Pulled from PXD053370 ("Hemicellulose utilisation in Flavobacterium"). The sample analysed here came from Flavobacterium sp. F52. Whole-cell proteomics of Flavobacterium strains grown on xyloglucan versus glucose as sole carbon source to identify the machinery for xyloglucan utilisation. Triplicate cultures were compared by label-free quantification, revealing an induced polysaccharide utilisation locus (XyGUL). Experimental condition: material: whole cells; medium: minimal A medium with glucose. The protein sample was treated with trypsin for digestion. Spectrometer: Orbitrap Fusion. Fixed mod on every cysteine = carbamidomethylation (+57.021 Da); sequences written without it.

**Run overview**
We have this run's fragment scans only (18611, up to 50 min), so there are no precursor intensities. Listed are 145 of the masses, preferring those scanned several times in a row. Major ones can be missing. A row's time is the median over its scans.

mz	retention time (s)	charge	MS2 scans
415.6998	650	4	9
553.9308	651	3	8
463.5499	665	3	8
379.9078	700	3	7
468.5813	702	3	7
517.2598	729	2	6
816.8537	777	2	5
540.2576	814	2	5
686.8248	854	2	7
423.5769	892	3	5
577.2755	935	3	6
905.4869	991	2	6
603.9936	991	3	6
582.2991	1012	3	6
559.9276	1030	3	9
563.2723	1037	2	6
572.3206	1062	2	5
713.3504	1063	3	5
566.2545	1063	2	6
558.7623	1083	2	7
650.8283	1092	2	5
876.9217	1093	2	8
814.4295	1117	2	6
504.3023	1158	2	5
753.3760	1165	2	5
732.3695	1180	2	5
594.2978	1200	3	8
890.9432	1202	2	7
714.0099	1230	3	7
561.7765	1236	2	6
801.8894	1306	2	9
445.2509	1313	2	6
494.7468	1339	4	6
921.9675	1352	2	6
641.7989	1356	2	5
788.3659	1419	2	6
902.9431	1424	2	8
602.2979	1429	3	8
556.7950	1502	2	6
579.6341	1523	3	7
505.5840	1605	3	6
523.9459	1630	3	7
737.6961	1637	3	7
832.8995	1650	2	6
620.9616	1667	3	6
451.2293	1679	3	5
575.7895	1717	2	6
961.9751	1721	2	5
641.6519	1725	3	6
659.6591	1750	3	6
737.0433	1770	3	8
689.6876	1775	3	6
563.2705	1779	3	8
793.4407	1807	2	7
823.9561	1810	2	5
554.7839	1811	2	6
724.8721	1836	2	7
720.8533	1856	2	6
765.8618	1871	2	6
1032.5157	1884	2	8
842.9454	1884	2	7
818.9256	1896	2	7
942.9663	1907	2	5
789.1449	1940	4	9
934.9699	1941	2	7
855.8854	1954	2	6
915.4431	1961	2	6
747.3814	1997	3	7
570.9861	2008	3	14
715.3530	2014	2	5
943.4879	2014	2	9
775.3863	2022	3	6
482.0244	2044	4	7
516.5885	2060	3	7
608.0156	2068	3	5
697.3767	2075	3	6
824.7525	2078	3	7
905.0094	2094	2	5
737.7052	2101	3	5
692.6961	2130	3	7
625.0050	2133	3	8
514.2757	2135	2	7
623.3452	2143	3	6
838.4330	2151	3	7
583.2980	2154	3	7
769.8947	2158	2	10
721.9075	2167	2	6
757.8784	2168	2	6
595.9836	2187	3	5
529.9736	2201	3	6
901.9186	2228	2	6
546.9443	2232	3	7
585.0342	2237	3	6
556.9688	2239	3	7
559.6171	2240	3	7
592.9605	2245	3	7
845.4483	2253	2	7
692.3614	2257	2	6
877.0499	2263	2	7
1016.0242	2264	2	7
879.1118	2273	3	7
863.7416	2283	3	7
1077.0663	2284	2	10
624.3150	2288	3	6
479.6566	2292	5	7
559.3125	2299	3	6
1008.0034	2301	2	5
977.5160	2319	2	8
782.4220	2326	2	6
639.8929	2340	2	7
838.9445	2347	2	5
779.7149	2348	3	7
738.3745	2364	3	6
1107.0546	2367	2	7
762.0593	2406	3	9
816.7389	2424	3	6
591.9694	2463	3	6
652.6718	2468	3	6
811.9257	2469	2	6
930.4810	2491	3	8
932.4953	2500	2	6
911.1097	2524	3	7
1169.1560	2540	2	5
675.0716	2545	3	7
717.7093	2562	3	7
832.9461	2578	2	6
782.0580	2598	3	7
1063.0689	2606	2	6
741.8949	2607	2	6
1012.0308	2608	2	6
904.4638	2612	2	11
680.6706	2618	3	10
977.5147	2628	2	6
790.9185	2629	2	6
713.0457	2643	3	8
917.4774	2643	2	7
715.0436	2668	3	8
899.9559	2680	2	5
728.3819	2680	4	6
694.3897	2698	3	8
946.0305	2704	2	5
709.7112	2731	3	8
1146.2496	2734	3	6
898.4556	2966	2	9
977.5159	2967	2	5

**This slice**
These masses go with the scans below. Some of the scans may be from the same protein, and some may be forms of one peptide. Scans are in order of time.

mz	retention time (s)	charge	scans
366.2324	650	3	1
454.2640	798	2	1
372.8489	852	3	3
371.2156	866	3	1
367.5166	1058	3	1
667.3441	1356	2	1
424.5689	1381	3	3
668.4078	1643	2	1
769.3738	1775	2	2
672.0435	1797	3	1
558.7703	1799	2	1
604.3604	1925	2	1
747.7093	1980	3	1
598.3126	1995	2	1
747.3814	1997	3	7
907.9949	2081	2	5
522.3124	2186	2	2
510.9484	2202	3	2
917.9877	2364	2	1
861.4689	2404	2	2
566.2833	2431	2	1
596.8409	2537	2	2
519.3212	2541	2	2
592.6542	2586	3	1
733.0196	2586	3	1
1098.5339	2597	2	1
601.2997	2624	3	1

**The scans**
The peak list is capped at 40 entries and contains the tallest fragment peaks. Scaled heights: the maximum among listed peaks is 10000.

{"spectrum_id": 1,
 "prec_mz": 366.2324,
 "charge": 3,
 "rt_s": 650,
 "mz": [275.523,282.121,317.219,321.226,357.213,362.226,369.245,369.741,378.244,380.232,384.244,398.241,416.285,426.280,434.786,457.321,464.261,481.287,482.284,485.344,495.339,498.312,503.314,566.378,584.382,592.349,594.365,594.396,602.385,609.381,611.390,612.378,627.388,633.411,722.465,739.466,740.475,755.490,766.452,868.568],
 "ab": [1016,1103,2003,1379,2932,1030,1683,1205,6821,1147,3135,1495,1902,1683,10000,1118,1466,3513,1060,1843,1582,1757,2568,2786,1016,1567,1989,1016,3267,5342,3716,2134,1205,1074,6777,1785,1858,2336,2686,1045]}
Explained peaks:
485.344	y4+
321.226	y5++ +R
755.490	y6+ +N
378.244	y6++
868.568	y7+ +I
434.786	y7++
369.741	y6-NH3++
426.280	y7-NH3++
481.287	internal-INRP
495.339	internal-RPIK
Possible identities:
1. EVINRPIKK, 99%
Probable second peptide in the scan: KVSVAVK/2 at m/z 365.74, with y3+ 317.219, y4+ 416.285, y5+ 503.314, y6+ 602.385

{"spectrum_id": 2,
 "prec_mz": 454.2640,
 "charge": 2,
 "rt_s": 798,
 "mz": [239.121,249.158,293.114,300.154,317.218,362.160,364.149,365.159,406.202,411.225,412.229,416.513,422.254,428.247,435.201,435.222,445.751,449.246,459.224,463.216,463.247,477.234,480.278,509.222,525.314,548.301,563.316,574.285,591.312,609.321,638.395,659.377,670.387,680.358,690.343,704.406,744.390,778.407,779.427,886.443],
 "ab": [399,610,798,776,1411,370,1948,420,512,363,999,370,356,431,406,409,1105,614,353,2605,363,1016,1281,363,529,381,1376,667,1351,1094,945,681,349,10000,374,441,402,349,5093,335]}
Explained peaks:
317.218	y3+ +IGK
480.278	y4+ +Y
609.321	y5+ +E
680.358	y6+ +A
779.427	y7+ +V
428.247	b4+
591.312	b5+ +Y
704.406	b6+ +I
463.247	y4-NH3+
411.225	b4-NH3+
574.285	b5-NH3+
744.390	b7-NH3+
563.316	a5+
445.751	precursor-NH3++
293.114	internal-EY
300.154	internal-VAE
364.149	internal-AEY
463.216	internal-VAEY
477.234	internal-AEYI
Possible identities:
1. KVAEYIGK, 99%

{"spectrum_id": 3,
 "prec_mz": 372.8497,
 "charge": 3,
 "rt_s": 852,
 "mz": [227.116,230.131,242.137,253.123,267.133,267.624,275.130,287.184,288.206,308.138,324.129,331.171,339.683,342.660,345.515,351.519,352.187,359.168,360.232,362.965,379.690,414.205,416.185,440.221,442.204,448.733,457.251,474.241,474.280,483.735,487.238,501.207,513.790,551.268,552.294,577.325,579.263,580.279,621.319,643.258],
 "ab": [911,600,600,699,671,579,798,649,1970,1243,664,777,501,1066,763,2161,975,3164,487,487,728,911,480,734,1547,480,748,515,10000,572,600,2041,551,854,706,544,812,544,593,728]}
Explained peaks:
474.280	y3+ +WLR
379.690	y5++ +M(ox)H
359.168	b3+ +SRD
643.258	b5+ +M(ox)H
457.251	y3-NH3+
227.116	b2-NH3+
442.204	b4-CH4SO+
579.263	b5-CH4SO+
331.171	a3+
Possible identities:
1. SRDM(ox)HWLR, 90%

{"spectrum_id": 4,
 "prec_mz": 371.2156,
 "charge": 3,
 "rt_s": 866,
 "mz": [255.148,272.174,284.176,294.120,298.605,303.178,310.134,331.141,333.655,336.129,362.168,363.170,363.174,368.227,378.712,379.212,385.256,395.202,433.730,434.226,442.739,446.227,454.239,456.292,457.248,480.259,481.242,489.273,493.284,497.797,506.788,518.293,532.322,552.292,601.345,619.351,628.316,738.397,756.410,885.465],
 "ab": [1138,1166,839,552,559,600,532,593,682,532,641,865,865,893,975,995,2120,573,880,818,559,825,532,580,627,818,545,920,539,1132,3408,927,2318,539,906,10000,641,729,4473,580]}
Explained peaks:
272.174	y2+ +PR
385.256	y3+ +L
532.322	y4+ +F
619.351	y5+ +S
756.410	y6+ +H
378.712	y6++
442.739	y7++ +Q
506.788	y8++ +K
493.284	b4+
255.148	y2-NH3+
368.227	y3-NH3+
601.345	y5-H2O+
738.397	y6-H2O+
433.730	y7-H2O++
434.226	y7-NH3++
Possible identities:
1. VKQHSFLPR, 99%

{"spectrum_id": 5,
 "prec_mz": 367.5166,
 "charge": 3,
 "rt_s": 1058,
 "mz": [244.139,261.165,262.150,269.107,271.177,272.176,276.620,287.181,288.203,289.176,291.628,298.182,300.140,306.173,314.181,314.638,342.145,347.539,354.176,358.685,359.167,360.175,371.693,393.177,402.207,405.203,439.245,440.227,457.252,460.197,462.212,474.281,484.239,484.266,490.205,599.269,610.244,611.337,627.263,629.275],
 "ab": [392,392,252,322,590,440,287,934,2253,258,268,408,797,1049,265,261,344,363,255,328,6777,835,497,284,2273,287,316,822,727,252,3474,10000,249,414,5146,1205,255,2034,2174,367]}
Relative to scan 3, the neutral mass is about 16.00 Da lighter. Recurring here: scan 3's b3+ and y3+. Moved by the same mass, divided by the ion's charge: that scan's b5+ to 627.263, y5++ to 371.693.
Explained peaks:
288.203	y2+ +LR
474.281	y3+ +W
611.337	y4+ +H
306.173	y4++
371.693	y5++ +M
244.139	b2+ +SR
359.167	b3+ +D
490.205	b4+ +M
627.263	b5+ +H
271.177	y2-NH3+
457.252	y3-NH3+
342.145	b3-NH3+
610.244	b5-NH3+
462.212	a4+
599.269	a5+
269.107	internal-MH
Possible identities:
1. SRDMHWLR, 99%

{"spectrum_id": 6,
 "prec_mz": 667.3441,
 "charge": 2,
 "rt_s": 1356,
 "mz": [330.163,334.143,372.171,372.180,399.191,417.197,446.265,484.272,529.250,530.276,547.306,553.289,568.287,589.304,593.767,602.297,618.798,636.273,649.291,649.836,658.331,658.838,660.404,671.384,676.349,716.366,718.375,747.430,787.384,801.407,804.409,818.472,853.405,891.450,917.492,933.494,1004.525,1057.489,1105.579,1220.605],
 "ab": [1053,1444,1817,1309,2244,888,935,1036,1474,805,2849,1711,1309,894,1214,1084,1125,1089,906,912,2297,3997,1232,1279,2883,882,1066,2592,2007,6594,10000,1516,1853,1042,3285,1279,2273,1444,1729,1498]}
Explained peaks:
547.306	y5+
676.349	y6+ +E
804.409	y7+ +Q
917.492	y8+ +I
1004.525	y9+ +S
1105.579	y10+ +T
553.289	y10++
1220.605	y11+ +D
330.163	b3+ +LDT
417.197	b4+ +S
530.276	b5+ +I
658.331	b6+ +Q
787.384	b7+ +E
602.297	y11-NH3++
399.191	b4-H2O+
658.838	precursor-NH3++
Possible identities:
1. LDTSIQESEIAK, 95%
2. LDTSIQSEEIAK, 5%
The evidence is split between these peptides.

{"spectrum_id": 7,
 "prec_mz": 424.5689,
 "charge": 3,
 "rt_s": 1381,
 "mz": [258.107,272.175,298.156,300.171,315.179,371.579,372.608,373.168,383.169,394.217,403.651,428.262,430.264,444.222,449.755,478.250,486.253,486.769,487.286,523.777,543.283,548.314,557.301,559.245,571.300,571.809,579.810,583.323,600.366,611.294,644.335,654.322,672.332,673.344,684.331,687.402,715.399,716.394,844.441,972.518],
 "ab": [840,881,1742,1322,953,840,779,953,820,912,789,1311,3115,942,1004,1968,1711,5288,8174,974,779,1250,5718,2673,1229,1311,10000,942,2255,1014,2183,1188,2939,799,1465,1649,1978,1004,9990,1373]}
Explained peaks:
430.264	y4+
487.286	y5+ +G
600.366	y6+ +I
715.399	y7+ +D
844.441	y8+ +E
972.518	y9+ +K
486.769	y9++
579.810	y10++ +W
300.171	b2+ +LW
428.262	b3+ +K
557.301	b4+ +E
672.332	b5+ +D
478.250	y9-NH3++
571.300	y10-NH3++
654.322	b5-H2O+
272.175	a2+
644.335	a5+
315.179	internal-WK
373.168	internal-KED
444.222	internal-WKE
486.253	internal-KEDI
559.245	internal-WKED
Possible identities:
1. LWKEDIGPVSK, 99%

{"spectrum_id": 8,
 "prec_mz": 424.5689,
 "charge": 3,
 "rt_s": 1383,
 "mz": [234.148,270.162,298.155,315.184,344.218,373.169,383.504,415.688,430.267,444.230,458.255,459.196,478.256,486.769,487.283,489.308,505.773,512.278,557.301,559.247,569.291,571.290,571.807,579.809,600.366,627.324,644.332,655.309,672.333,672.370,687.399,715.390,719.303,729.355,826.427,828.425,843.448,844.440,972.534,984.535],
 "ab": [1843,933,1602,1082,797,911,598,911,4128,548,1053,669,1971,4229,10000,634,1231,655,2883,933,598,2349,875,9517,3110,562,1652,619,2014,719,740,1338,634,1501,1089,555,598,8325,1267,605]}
Same precursor as scan 7 and at about the same time. Recurring here: scan 7's y4+, y5+, y6+, y7+, y8+, y9+, y9++ and y10++.
Explained peaks:
234.148	y2+ +SK
430.267	y4+ +PV
487.283	y5+ +G
600.366	y6+ +I
715.390	y7+ +D
844.440	y8+ +E
972.534	y9+ +K
486.769	y9++
579.809	y10++ +W
557.301	b4+
672.333	b5+ +D
826.427	y8-H2O+
478.256	y9-NH3++
571.290	y10-NH3++
655.309	b5-NH3+
373.169	internal-KED
559.247	internal-WKED
Possible identities:
1. LWKEDIGPVSK, 99%

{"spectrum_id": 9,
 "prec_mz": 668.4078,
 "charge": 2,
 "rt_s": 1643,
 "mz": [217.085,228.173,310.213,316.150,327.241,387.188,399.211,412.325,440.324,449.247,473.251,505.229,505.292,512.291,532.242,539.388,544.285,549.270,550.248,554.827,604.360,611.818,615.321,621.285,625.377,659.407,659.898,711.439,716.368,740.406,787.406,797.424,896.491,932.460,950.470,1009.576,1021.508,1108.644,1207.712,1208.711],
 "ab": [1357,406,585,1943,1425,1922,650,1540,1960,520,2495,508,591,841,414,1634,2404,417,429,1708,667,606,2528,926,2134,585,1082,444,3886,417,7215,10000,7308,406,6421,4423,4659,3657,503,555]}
Explained peaks:
399.211	y3+ +HSR
512.291	y4+ +L
625.377	y5+ +I
740.406	y6+ +D
797.424	y7+ +G
896.491	y8+ +V
1009.576	y9+ +I
505.292	y9++
1108.644	y10+ +V
554.827	y10++
1207.712	y11+ +V
604.360	y11++
228.173	b2+ +KV
327.241	b3+ +V
440.324	b4+ +I
539.388	b5+ +V
711.439	b7+ +GD
310.213	b3-NH3+
412.325	a4+
659.407	precursor-H2O++
659.898	precursor-NH3++
1208.711	y11+ isotope
Possible identities:
1. KVVIVGDILHSR, 99%

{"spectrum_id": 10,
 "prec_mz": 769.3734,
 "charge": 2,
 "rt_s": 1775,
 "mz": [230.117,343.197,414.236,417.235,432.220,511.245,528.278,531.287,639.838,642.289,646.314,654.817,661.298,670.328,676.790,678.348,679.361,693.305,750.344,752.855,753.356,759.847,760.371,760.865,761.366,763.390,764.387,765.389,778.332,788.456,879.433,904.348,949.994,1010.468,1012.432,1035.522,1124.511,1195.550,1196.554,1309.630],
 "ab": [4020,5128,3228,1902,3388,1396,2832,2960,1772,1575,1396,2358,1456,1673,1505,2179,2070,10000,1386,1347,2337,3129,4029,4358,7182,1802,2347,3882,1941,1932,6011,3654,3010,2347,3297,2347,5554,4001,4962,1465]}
Explained peaks:
432.220	y3+ +QER
531.287	y4+ +V
678.348	y5+ +F
765.389	y6+ +S
879.433	y7+ +N
1010.468	y8+ +M
1124.511	y9+ +N
1195.550	y10+ +A
654.817	y11++ +I
230.117	b2+ +TQ
343.197	b3+ +I
414.236	b4+ +A
528.278	b5+ +N
646.314	y11-NH3++
511.245	b5-NH3+
642.289	b6-NH3+
760.371	precursor-H2O++
760.865	precursor-NH3++
761.366	precursor-NH3++ isotope
1196.554	y10+ isotope
Possible identities:
1. TQIANMNSFVQER, 99%

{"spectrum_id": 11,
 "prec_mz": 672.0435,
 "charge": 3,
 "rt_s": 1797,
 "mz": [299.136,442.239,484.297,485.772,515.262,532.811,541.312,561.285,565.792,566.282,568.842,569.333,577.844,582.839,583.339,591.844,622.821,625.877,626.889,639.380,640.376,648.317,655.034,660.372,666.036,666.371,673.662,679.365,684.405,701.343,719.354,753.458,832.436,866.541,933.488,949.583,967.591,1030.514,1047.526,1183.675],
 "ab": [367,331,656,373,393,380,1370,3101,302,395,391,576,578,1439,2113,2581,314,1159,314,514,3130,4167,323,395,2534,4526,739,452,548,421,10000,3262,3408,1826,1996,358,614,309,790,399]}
Explained peaks:
561.285	y5+
648.317	y6+ +S
719.354	y7+ +A
832.436	y8+ +L
933.488	y9+ +T
1047.526	y10+ +N
442.239	b5+
541.312	b6+ +V
640.376	b7+ +V
753.458	b8+ +L
866.541	b9+ +L
967.591	b10+ +T
484.297	b10++
591.844	b12++ +NT
701.343	y7-H2O+
515.262	y10-H2O++
566.282	y11-NH3++
622.821	y12-NH3++
679.365	y13-NH3++
949.583	b10-H2O+
532.811	b11-NH3++
582.839	b12-H2O++
639.380	b13-H2O++
666.036	precursor-H2O+++
666.371	precursor-NH3+++
Possible identities:
1. AKGGQVVLLTNTLASPSTEK, 99%

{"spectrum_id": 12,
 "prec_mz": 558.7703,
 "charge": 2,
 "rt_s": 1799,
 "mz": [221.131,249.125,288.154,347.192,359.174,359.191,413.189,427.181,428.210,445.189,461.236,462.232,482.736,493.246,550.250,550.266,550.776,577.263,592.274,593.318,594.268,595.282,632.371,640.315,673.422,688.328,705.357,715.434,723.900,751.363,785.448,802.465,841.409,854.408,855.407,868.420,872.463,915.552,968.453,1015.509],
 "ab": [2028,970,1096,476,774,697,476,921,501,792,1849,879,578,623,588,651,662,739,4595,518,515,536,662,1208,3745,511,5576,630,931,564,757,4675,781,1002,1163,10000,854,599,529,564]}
Explained peaks:
347.192	y3+ +AEK
461.236	y4+ +N
705.357	y6+ +ML
868.420	y7+ +Y
1015.509	y8+ +F
249.125	b2+ +TF
688.328	y6-NH3+
221.131	a2+
550.266	precursor-NH3++
359.174	internal-MLN
428.210	internal-LNAE
Possible identities:
1. TFYMLNAEK, 98%

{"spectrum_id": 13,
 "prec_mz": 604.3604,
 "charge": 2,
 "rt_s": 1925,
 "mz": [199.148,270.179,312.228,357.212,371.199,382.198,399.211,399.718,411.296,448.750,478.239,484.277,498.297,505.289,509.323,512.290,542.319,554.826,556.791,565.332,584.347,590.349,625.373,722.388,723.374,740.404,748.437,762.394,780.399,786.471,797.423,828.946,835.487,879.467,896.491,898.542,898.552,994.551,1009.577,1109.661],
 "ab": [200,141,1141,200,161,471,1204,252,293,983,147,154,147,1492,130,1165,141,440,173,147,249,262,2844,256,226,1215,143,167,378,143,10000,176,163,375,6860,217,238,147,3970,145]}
Against scan 9, the neutral mass is about 128.09 Da lighter. The peaks in common include scan 9's y4+, y5+, y6+, y7+, y8+, y9+, y9++ and y10++. Shifted by that mass: scan 9's b4+ to 312.228 (b3+ here), b5+ to 411.296 (b4+ here).
Explained peaks:
399.211	y3+ +HSR
512.290	y4+ +L
625.373	y5+ +I
740.404	y6+ +D
797.423	y7+ +G
896.491	y8+ +V
448.750	y8++
1009.577	y9+ +I
505.289	y9++
554.826	y10++ +V
312.228	b3+ +VVI
411.296	b4+ +V
722.388	y6-H2O+
723.374	y6-NH3+
780.399	y7-NH3+
879.467	y8-NH3+
565.332	b6-H2O+
270.179	internal-IVG
Possible identities:
1. VVIVGDILHSR, 99%

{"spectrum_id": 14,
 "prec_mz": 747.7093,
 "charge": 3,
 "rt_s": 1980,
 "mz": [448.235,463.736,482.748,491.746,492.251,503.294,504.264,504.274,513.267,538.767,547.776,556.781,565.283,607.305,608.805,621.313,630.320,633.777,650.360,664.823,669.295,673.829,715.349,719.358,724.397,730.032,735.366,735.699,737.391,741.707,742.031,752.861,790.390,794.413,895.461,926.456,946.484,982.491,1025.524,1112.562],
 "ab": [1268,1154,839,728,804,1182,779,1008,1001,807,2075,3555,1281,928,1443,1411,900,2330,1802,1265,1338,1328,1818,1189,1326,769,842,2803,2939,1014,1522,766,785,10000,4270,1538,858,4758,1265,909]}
Explained peaks:
503.294	y4+
650.360	y5+ +F
737.391	y6+ +S
794.413	y7+ +G
895.461	y8+ +T
448.235	y8++
982.491	y9+ +S
491.746	y9++
565.283	y10++ +F
608.805	y11++ +S
724.397	b7+
926.456	b9+ +N(deam)S
463.736	b9++
1025.524	b10+ +V
513.267	b10++
1112.562	b11+ +S
556.781	b11++
630.320	b12++ +F
673.829	b13++ +S
752.861	b15++ +TG
482.748	y9-H2O++
504.264	b10-H2O++
547.776	b11-H2O++
621.313	b12-H2O++
664.823	b13-H2O++
715.349	b14-H2O++
741.707	precursor-H2O+++
742.031	precursor-NH3+++
492.251	y9++ isotope
Possible identities:
1. KPLDQAAN(deam)SVSFSTGSFNTLR, 90%

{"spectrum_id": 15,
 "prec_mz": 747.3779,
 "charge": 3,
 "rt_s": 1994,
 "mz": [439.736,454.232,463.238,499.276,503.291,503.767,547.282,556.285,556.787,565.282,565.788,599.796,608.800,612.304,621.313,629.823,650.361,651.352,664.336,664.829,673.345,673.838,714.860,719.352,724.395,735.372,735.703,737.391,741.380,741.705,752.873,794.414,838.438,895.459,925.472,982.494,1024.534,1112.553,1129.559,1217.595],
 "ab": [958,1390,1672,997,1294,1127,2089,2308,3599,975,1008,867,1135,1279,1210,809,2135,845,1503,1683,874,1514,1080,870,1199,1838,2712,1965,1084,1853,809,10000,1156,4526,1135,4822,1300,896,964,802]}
Relative to scan 14, the neutral mass is about 0.99 Da lighter. Recurring here: that scan's y4+, y5+, y6+, y7+, y8+, y9+, y10++ and y11++. Shifted by that mass, divided by the ion's charge: that scan's b9+ to 925.472, b9++ to 463.238, b10+ to 1024.534, b11++ to 556.285, b12++ to 629.823.
Explained peaks:
503.291	y4+
650.361	y5+ +F
737.391	y6+ +S
794.414	y7+ +G
895.459	y8+ +T
982.494	y9+ +S
1129.559	y10+ +F
565.282	y10++
608.800	y11++ +S
724.395	b7+
838.438	b8+ +N
925.472	b9+ +S
463.238	b9++
1024.534	b10+ +V
556.285	b11++ +S
629.823	b12++ +F
673.345	b13++ +S
599.796	y11-H2O++
454.232	b9-H2O++
503.767	b10-H2O++
547.282	b11-H2O++
621.313	b12-NH3++
664.336	b13-H2O++
664.829	b13-NH3++
714.860	b14-H2O++
741.380	precursor-H2O+++
741.705	precursor-NH3+++
565.788	y10++ isotope
Possible identities:
1. KPLDQAANSVSFSTGSFNTLR, 99%

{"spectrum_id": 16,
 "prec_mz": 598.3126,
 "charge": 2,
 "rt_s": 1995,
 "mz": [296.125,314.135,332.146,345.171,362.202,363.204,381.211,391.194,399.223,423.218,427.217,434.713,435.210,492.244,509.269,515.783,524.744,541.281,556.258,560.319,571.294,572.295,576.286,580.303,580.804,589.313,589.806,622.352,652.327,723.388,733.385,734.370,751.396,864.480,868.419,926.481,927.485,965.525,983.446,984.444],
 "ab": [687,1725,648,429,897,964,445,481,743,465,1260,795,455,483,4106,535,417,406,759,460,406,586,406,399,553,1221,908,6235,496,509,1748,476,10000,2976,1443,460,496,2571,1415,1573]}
Explained peaks:
362.202	y3+ +NTK
509.269	y4+ +F
622.352	y5+ +I
751.396	y6+ +E
864.480	y7+ +L
965.525	y8+ +T
332.146	b3+ +ETT
345.171	y3-NH3+
492.244	y4-NH3+
733.385	y6-H2O+
734.370	y6-NH3+
314.135	b3-H2O+
427.217	b4-H2O+
556.258	b5-H2O+
Possible identities:
1. ETTLEIFNTK, 99%

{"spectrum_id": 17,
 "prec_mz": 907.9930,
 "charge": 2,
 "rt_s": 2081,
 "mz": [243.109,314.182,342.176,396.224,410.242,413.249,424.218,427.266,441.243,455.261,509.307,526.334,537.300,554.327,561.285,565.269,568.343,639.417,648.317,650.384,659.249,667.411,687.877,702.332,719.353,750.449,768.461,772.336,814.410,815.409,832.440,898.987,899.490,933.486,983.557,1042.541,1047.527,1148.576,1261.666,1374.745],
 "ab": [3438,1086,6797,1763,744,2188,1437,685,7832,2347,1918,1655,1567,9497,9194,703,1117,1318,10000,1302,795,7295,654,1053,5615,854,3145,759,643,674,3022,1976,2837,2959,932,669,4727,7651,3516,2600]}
Compared with scan 11, this peptide measures about 199.14 Da lighter. Recurring here: scan 11's y5+, y6+, y7+, y8+, y9+ and y10+. Shifted by that mass: that scan's b5+ to 243.109 (b3+ here), b6+ to 342.176 (b4+ here), b7+ to 441.243 (b5+ here), b8+ to 554.327 (b6+ here), b9+ to 667.411 (b7+ here).
Explained peaks:
561.285	y5+
648.317	y6+ +S
719.353	y7+ +A
832.440	y8+ +L
933.486	y9+ +T
1047.527	y10+ +N
1148.576	y11+ +T
1261.666	y12+ +L
1374.745	y13+ +L
687.877	y13++
243.109	b3+ +GGQ
342.176	b4+ +V
441.243	b5+ +V
554.327	b6+ +L
667.411	b7+ +L
768.461	b8+ +T
983.557	b10+ +NT
702.332	y7-NH3+
815.409	y8-NH3+
424.218	b5-NH3+
537.300	b6-NH3+
650.384	b7-NH3+
750.449	b8-H2O+
314.182	a4+
413.249	a5+
526.334	a6+
639.417	a7+
898.987	precursor-H2O++
899.490	precursor-NH3++
Possible identities:
1. GGQVVLLTNTLASPSTEK, 99%
Probable second peptide in the scan: ADEDVEILNIHGEGFR/2 at m/z 907.44, with y5+ 565.269, b6+ 659.249, b7+ 772.336, y9+ 1042.541

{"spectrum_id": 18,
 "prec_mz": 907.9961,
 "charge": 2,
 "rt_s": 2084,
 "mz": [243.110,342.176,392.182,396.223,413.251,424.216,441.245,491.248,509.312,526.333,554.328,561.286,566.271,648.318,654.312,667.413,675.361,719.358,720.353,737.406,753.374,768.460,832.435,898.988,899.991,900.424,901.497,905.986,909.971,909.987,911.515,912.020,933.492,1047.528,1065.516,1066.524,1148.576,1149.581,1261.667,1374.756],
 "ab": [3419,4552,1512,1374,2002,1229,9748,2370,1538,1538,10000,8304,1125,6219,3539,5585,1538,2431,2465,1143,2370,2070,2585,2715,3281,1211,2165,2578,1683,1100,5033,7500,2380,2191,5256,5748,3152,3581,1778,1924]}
Same precursor as scan 17 and at about the same time. Shared peaks include scan 17's y6+, y7+, y8+, y9+, y10+, y11+, y12+ and y13+.
Explained peaks:
561.286	y5+
648.318	y6+ +S
719.358	y7+ +A
832.435	y8+ +L
933.492	y9+ +T
1047.528	y10+ +N
1148.576	y11+ +T
1261.667	y12+ +L
1374.756	y13+ +L
737.406	y14++ +V
243.110	b3+ +GGQ
342.176	b4+ +V
441.245	b5+ +V
554.328	b6+ +L
667.413	b7+ +L
768.460	b8+ +T
424.216	b5-NH3+
413.251	a5+
526.333	a6+
898.988	precursor-H2O++
1149.581	y11+ isotope
Possible identities:
1. GGQVVLLTNTLASPSTEK, 99%

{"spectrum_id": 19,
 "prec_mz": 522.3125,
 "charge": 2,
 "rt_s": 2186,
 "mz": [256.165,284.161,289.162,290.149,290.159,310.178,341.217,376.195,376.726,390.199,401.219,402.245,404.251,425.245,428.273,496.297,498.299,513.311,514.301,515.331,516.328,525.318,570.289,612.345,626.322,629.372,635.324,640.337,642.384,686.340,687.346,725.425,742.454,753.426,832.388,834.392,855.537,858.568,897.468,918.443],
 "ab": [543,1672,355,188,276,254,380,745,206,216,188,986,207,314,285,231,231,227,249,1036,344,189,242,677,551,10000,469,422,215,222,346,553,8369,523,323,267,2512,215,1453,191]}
Explained peaks:
289.162	y2+ +NR
402.245	y3+ +L
515.331	y4+ +L
629.372	y5+ +N
742.454	y6+ +I
855.537	y7+ +I
428.273	y7++
642.384	b6+
498.299	y4-NH3+
612.345	y5-NH3+
725.425	y6-NH3+
284.161	b3-H2O+
513.311	precursor-H2O++
341.217	internal-IIN
Possible identities:
1. STIINLLNR, 99%

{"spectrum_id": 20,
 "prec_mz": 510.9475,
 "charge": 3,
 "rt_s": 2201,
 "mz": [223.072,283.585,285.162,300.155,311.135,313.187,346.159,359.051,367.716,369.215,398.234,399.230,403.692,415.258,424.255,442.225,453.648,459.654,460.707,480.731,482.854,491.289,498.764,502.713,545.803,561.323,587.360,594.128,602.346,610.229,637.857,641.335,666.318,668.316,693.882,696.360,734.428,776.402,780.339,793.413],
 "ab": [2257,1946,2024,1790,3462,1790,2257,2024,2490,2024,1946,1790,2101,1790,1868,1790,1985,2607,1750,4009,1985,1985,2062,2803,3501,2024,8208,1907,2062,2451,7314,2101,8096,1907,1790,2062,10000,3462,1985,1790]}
Explained peaks:
587.360	y5+
734.428	y6+ +F
367.716	y6++
424.255	y7++ +I
545.803	y9++ +DQ
602.346	y10++ +L
637.857	y11++ +A
311.135	b3-NH3+
666.318	b6-H2O+
300.155	internal-ALD
313.187	internal-QAL
Possible identities:
1. QQALDQIFGNLKR, 99%

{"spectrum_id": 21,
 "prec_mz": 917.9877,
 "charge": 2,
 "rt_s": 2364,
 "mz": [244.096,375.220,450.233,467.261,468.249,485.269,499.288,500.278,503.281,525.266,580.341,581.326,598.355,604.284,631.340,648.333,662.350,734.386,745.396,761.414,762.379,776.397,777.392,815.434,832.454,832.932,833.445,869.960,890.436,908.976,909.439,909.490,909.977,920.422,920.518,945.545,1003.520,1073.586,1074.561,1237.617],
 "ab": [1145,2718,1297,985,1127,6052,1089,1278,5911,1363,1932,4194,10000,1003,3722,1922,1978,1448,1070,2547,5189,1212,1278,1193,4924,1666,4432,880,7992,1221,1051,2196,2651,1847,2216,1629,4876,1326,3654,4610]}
Explained peaks:
375.220	y3+ +EVK
503.281	y5+ +GA
631.340	y6+ +Q
762.379	y7+ +M
890.436	y8+ +Q
1003.520	y9+ +L
1074.561	y10+ +A
1237.617	y11+ +Y
776.397	y14++ +SNI
832.932	y15++ +L
485.269	b5+
598.355	b6+ +I
761.414	b7+ +Y
832.454	b8+ +A
945.545	b9+ +L
1073.586	b10+ +Q
467.261	b5-H2O+
468.249	b5-NH3+
580.341	b6-H2O+
581.326	b6-NH3+
815.434	b8-NH3+
908.976	precursor-H2O++
Possible identities:
1. VALSNIYALQMQGAEVK, 99%

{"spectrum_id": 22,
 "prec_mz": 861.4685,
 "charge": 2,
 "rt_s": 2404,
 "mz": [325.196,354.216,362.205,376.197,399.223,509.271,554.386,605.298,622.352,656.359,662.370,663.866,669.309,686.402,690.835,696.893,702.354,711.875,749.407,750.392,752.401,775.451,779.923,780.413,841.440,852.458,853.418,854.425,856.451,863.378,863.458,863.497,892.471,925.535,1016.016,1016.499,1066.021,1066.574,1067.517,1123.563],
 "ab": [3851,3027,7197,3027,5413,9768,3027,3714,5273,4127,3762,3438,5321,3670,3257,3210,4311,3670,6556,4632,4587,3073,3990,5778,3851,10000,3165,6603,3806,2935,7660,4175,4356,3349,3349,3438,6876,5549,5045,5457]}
Compared with scan 16, this peptide measures about 526.31 Da heavier. Shared peaks include that scan's y3+, y4+ and y5+.
Explained peaks:
362.205	y3+ +NTK
509.271	y4+ +F
622.352	y5+ +I
1066.574	y9+
662.370	y11++ +KE
775.451	y13++ +II
399.223	b4+
656.359	b6+ +KE
841.440	b8-NH3+
852.458	precursor-H2O++
Possible identities:
1. GDIIKETTLEIFNTK, 90%

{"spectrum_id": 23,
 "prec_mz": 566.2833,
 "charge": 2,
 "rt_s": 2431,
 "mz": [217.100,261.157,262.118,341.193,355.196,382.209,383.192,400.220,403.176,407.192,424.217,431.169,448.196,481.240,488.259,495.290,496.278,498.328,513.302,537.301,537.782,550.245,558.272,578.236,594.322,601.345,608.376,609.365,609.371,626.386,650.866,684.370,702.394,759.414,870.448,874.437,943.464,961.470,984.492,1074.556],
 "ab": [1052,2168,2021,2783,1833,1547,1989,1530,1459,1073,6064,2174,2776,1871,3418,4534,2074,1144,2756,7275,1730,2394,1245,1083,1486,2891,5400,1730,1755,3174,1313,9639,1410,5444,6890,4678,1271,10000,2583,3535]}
Explained peaks:
261.157	y2+ +NK
424.217	y3+ +Y
537.301	y4+ +L
684.370	y5+ +F
870.448	y6+ +W
984.492	y7+ +N
262.118	b2+ +FN
448.196	b3+ +W
407.192	y3-NH3+
431.169	b3-NH3+
578.236	b4-NH3+
Possible identities:
1. FNWFLYNK, 99%

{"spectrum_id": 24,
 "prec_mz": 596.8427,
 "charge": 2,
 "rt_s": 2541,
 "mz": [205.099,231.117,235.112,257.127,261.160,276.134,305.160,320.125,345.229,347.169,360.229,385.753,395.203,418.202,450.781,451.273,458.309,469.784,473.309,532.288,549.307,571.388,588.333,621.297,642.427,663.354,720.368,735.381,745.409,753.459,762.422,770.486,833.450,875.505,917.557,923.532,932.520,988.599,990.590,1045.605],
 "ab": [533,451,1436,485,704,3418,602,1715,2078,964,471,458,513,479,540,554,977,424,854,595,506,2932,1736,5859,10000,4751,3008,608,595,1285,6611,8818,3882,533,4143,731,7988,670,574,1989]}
Explained peaks:
345.229	y3+ +GIR
458.309	y4+ +I
571.388	y5+ +L
642.427	y6+ +A
770.486	y7+ +Q
385.753	y7++
917.557	y8+ +F
988.599	y9+ +A
1045.605	y10+ +G
205.099	b2+ +FG
276.134	b3+ +A
735.381	b7+
753.459	y7-NH3+
588.333	precursor-NH3++
347.169	internal-AFQ
Possible identities:
1. FGAFQALIGIR, 99%
Probable second peptide in the scan: FIVLVPFSDR/2 at m/z 596.84, with b2+ 261.160, b3+ 360.229, b4+ 473.309, y5+ 621.297, y6+ 720.368, y7+ 833.450, y8+ 932.520

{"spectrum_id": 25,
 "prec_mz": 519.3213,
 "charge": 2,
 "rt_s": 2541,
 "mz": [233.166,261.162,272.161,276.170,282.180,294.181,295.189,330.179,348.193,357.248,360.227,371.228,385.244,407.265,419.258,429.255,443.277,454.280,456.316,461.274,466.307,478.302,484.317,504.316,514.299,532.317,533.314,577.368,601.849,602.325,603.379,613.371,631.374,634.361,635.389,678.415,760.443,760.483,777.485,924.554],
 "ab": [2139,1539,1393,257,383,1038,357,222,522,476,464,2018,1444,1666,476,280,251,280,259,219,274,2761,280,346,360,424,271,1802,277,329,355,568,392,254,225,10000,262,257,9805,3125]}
Explained peaks:
294.181	y2+ +FK
407.265	y3+ +L
478.302	y4+ +A
577.368	y5+ +V
678.415	y6+ +T
777.485	y7+ +V
924.554	y8+ +F
261.162	b2+ +LF
360.227	b3+ +V
461.274	b4+ +T
631.374	b6+ +VA
276.170	y2-H2O+
613.371	b6-H2O+
233.166	a2+
272.161	internal-TVA
330.179	internal-FVT-H2O
348.193	internal-FVT
371.228	internal-VTVA
385.244	internal-TVAL
Possible identities:
1. LFVTVALFK, 99%

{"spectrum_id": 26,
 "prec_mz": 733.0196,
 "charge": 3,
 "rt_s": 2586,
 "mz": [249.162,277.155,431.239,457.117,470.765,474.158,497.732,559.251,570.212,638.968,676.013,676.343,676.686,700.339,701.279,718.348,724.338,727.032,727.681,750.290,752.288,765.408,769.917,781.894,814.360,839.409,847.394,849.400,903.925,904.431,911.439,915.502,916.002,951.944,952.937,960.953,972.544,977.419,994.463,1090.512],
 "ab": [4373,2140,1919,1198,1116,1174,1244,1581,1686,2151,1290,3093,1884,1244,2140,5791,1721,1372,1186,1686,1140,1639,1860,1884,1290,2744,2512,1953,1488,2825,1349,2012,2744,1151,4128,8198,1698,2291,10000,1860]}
Explained peaks:
431.239	y3+ +HFK
718.348	y6+ +TAD
847.394	y7+ +E
994.463	y8+ +F
497.732	y8++
781.894	y13++
839.409	y14++ +N(deam)
903.925	y15++ +E
960.953	y16++ +N
277.155	b2+ +YI
750.290	b6+
977.419	b8+ +IN
1090.512	b9+ +L
700.339	y6-H2O+
951.944	y16-H2O++
249.162	a2+
904.431	y15++ isotope
Possible identities:
1. YINEN(deam)DINLIFETADHFK, 95%

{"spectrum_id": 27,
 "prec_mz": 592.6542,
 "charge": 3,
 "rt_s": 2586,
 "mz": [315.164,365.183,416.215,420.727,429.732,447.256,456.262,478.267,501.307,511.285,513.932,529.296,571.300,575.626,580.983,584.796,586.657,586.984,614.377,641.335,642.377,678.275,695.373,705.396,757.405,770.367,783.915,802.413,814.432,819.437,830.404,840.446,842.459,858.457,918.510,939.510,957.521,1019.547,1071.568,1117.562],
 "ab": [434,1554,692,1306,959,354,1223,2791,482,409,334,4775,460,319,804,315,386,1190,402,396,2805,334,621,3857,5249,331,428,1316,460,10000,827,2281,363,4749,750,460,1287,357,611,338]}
Explained peaks:
365.183	y3+ +SMK
478.267	y4+ +L
705.396	y6+ +NI
819.437	y7+ +N
918.510	y8+ +V
1019.547	y9+ +T
315.164	b3+ +KGE
416.215	b4+ +T
529.296	b5+ +L
642.377	b6+ +I
757.405	b7+ +D
858.457	b8+ +T
429.732	b8++
957.521	b9+ +V
1071.568	b10+ +N
802.413	y7-NH3+
1117.562	y10-NH3+
511.285	b5-H2O+
840.446	b8-H2O+
420.727	b8-H2O++
939.510	b9-H2O+
584.796	b11-NH3++
641.335	b12-NH3++
586.657	precursor-H2O+++
586.984	precursor-NH3+++
Possible identities:
1. KGETLIDTVNNILSMK, 99%

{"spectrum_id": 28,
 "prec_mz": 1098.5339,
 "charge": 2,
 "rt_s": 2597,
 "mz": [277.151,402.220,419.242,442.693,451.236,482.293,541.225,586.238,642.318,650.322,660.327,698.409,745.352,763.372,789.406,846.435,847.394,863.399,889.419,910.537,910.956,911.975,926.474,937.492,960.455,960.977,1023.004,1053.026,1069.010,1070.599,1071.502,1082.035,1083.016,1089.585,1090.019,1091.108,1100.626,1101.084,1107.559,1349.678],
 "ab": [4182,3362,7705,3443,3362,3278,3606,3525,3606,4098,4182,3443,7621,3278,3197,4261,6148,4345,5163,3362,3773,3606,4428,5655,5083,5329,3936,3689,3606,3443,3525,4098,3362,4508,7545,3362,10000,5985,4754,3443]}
Relative to scan 26, this peptide measures about 0.98 Da lighter. The peaks in common include scan 26's b2+ and y7+. Moved by the same mass, divided by the ion's charge: scan 26's y16++ to 960.455.
Explained peaks:
847.394	y7+
1107.559	y9+ +IF
960.455	y16++
277.151	b2+ +YI
1349.678	b11+
1071.502	b9-H2O+
1090.019	precursor-NH3++
Possible identities:
1. YINENDINLIFETADHFK, 60%

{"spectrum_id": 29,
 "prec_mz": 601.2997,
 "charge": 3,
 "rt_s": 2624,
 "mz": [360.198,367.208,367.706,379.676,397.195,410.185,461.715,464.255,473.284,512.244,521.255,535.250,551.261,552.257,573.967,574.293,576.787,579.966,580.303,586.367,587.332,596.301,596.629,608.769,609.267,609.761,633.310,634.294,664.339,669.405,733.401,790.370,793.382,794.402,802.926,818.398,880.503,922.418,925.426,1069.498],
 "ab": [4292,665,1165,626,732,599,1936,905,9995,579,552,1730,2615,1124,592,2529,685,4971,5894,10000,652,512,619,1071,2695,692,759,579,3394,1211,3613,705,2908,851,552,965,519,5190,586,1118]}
Explained peaks:
360.198	y3+ +ANR
473.284	y4+ +L
586.367	y5+ +L
733.401	y6+ +M(ox)
367.208	y6++
551.261	b5+
664.339	b6+ +I
793.382	b7+ +E
397.195	b7++
922.418	b8+ +E
461.715	b8++
1069.498	b9+ +F
535.250	b9++
608.769	b10++ +M(ox)
669.405	y6-CH4SO+
579.966	precursor-CH4SO+++
580.303	precursor-CH4SO+++ isotope
Possible identities:
1. DANHLIEEFM(ox)LLANR, 99%

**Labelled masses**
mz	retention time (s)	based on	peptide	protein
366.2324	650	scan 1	EVINRPIKK	pyrB
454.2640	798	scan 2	KVAEYIGK	rnr
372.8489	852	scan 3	SRDM(ox)HWLR	Prokaryotic molybdopterin-containing oxidoreductase family, iron-sulfur binding subunit (A0ABY0L546)
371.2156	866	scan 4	VKQHSFLPR	TonB-dependent siderophore receptor (A0A444VT10)
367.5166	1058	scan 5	SRDMHWLR	Prokaryotic molybdopterin-containing oxidoreductase family, iron-sulfur binding subunit (A0ABY0L546)
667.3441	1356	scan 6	LDTSIQESEIAK	rnr
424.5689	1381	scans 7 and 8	LWKEDIGPVSK	-
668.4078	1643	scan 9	KVVIVGDILHSR	pyrB
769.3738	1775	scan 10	TQIANMNSFVQER	Multidrug export ATP-binding/permease protein (A0AAC9D5V0)
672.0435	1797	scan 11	AKGGQVVLLTNTLASPSTEK	Prokaryotic molybdopterin-containing oxidoreductase family, iron-sulfur binding subunit (A0ABY0L546)
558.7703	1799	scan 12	TFYMLNAEK	-
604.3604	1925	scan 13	VVIVGDILHSR	pyrB
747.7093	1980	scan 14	KPLDQAAN(deam)SVSFSTGSFNTLR	TonB-dependent siderophore receptor (A0A444VT10)
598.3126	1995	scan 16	ETTLEIFNTK	Prokaryotic molybdopterin-containing oxidoreductase family, iron-sulfur binding subunit (A0ABY0L546)
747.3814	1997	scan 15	KPLDQAANSVSFSTGSFNTLR	TonB-dependent siderophore receptor (A0A444VT10)
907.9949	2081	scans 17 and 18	GGQVVLLTNTLASPSTEK	Prokaryotic molybdopterin-containing oxidoreductase family, iron-sulfur binding subunit (A0ABY0L546)
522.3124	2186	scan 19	STIINLLNR	Multidrug export ATP-binding/permease protein (A0AAC9D5V0)
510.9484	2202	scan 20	QQALDQIFGNLKR	-
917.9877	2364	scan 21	VALSNIYALQMQGAEVK	pyrB
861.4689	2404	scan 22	GDIIKETTLEIFNTK	Prokaryotic molybdopterin-containing oxidoreductase family, iron-sulfur binding subunit (A0ABY0L546)
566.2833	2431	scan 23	FNWFLYNK	Prokaryotic molybdopterin-containing oxidoreductase family, iron-sulfur binding subunit (A0ABY0L546)
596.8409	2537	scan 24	FGAFQALIGIR	TonB-dependent siderophore receptor (A0A444VT10)
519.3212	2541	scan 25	LFVTVALFK	TonB-dependent siderophore receptor (A0A444VT10)
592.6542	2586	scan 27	KGETLIDTVNNILSMK	pyrB
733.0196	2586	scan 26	YINEN(deam)DINLIFETADHFK	pyrB
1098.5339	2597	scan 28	YINENDINLIFETADHFK (uncertain)	pyrB, if the peptide is right
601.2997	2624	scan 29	DANHLIEEFM(ox)LLANR	rnr

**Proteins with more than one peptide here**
- Scans 1, 9, 13, 21, 26 and 27: 6 peptides of Aspartate carbamoyltransferase (pyrB, A0ABY0LSF1, Flavobacterium anhuiense). These scans cover residues 14-40, 87-102 and 159-187 of its 309 residues. Scan 28 may belong here too.
- Scans 2, 6 and 29: 3 peptides of Ribonuclease R (rnr, A0AAC9D122, Flavobacterium anhuiense). These scans cover residues 245-256 and 463-485 of its 727 residues.
- Scans 3, 5, 11, 16, 17, 18, 22 and 23: 6 peptides of Prokaryotic molybdopterin-containing oxidoreductase family, iron-sulfur binding subunit (SAMN02927916_0284, A0ABY0L546, Flavobacterium anhuiense). These scans cover residues 177-196, 702-716, 789-796 and 895-902 of its 1016 residues.
- Scans 4, 14, 15, 24 and 25: 4 peptides of TonB-dependent siderophore receptor (NU08_4178, A0A444VT10, Flavobacterium anhuiense). These scans cover residues 238-258, 541-551, 569-577 and 636-644 of its 815 residues.
- Scans 10 and 19: 2 peptides of Multidrug export ATP-binding/permease protein (BB050_02924, A0AAC9D5V0, Flavobacterium anhuiense). These scans cover residues 196-208 and 383-391 of its 584 residues.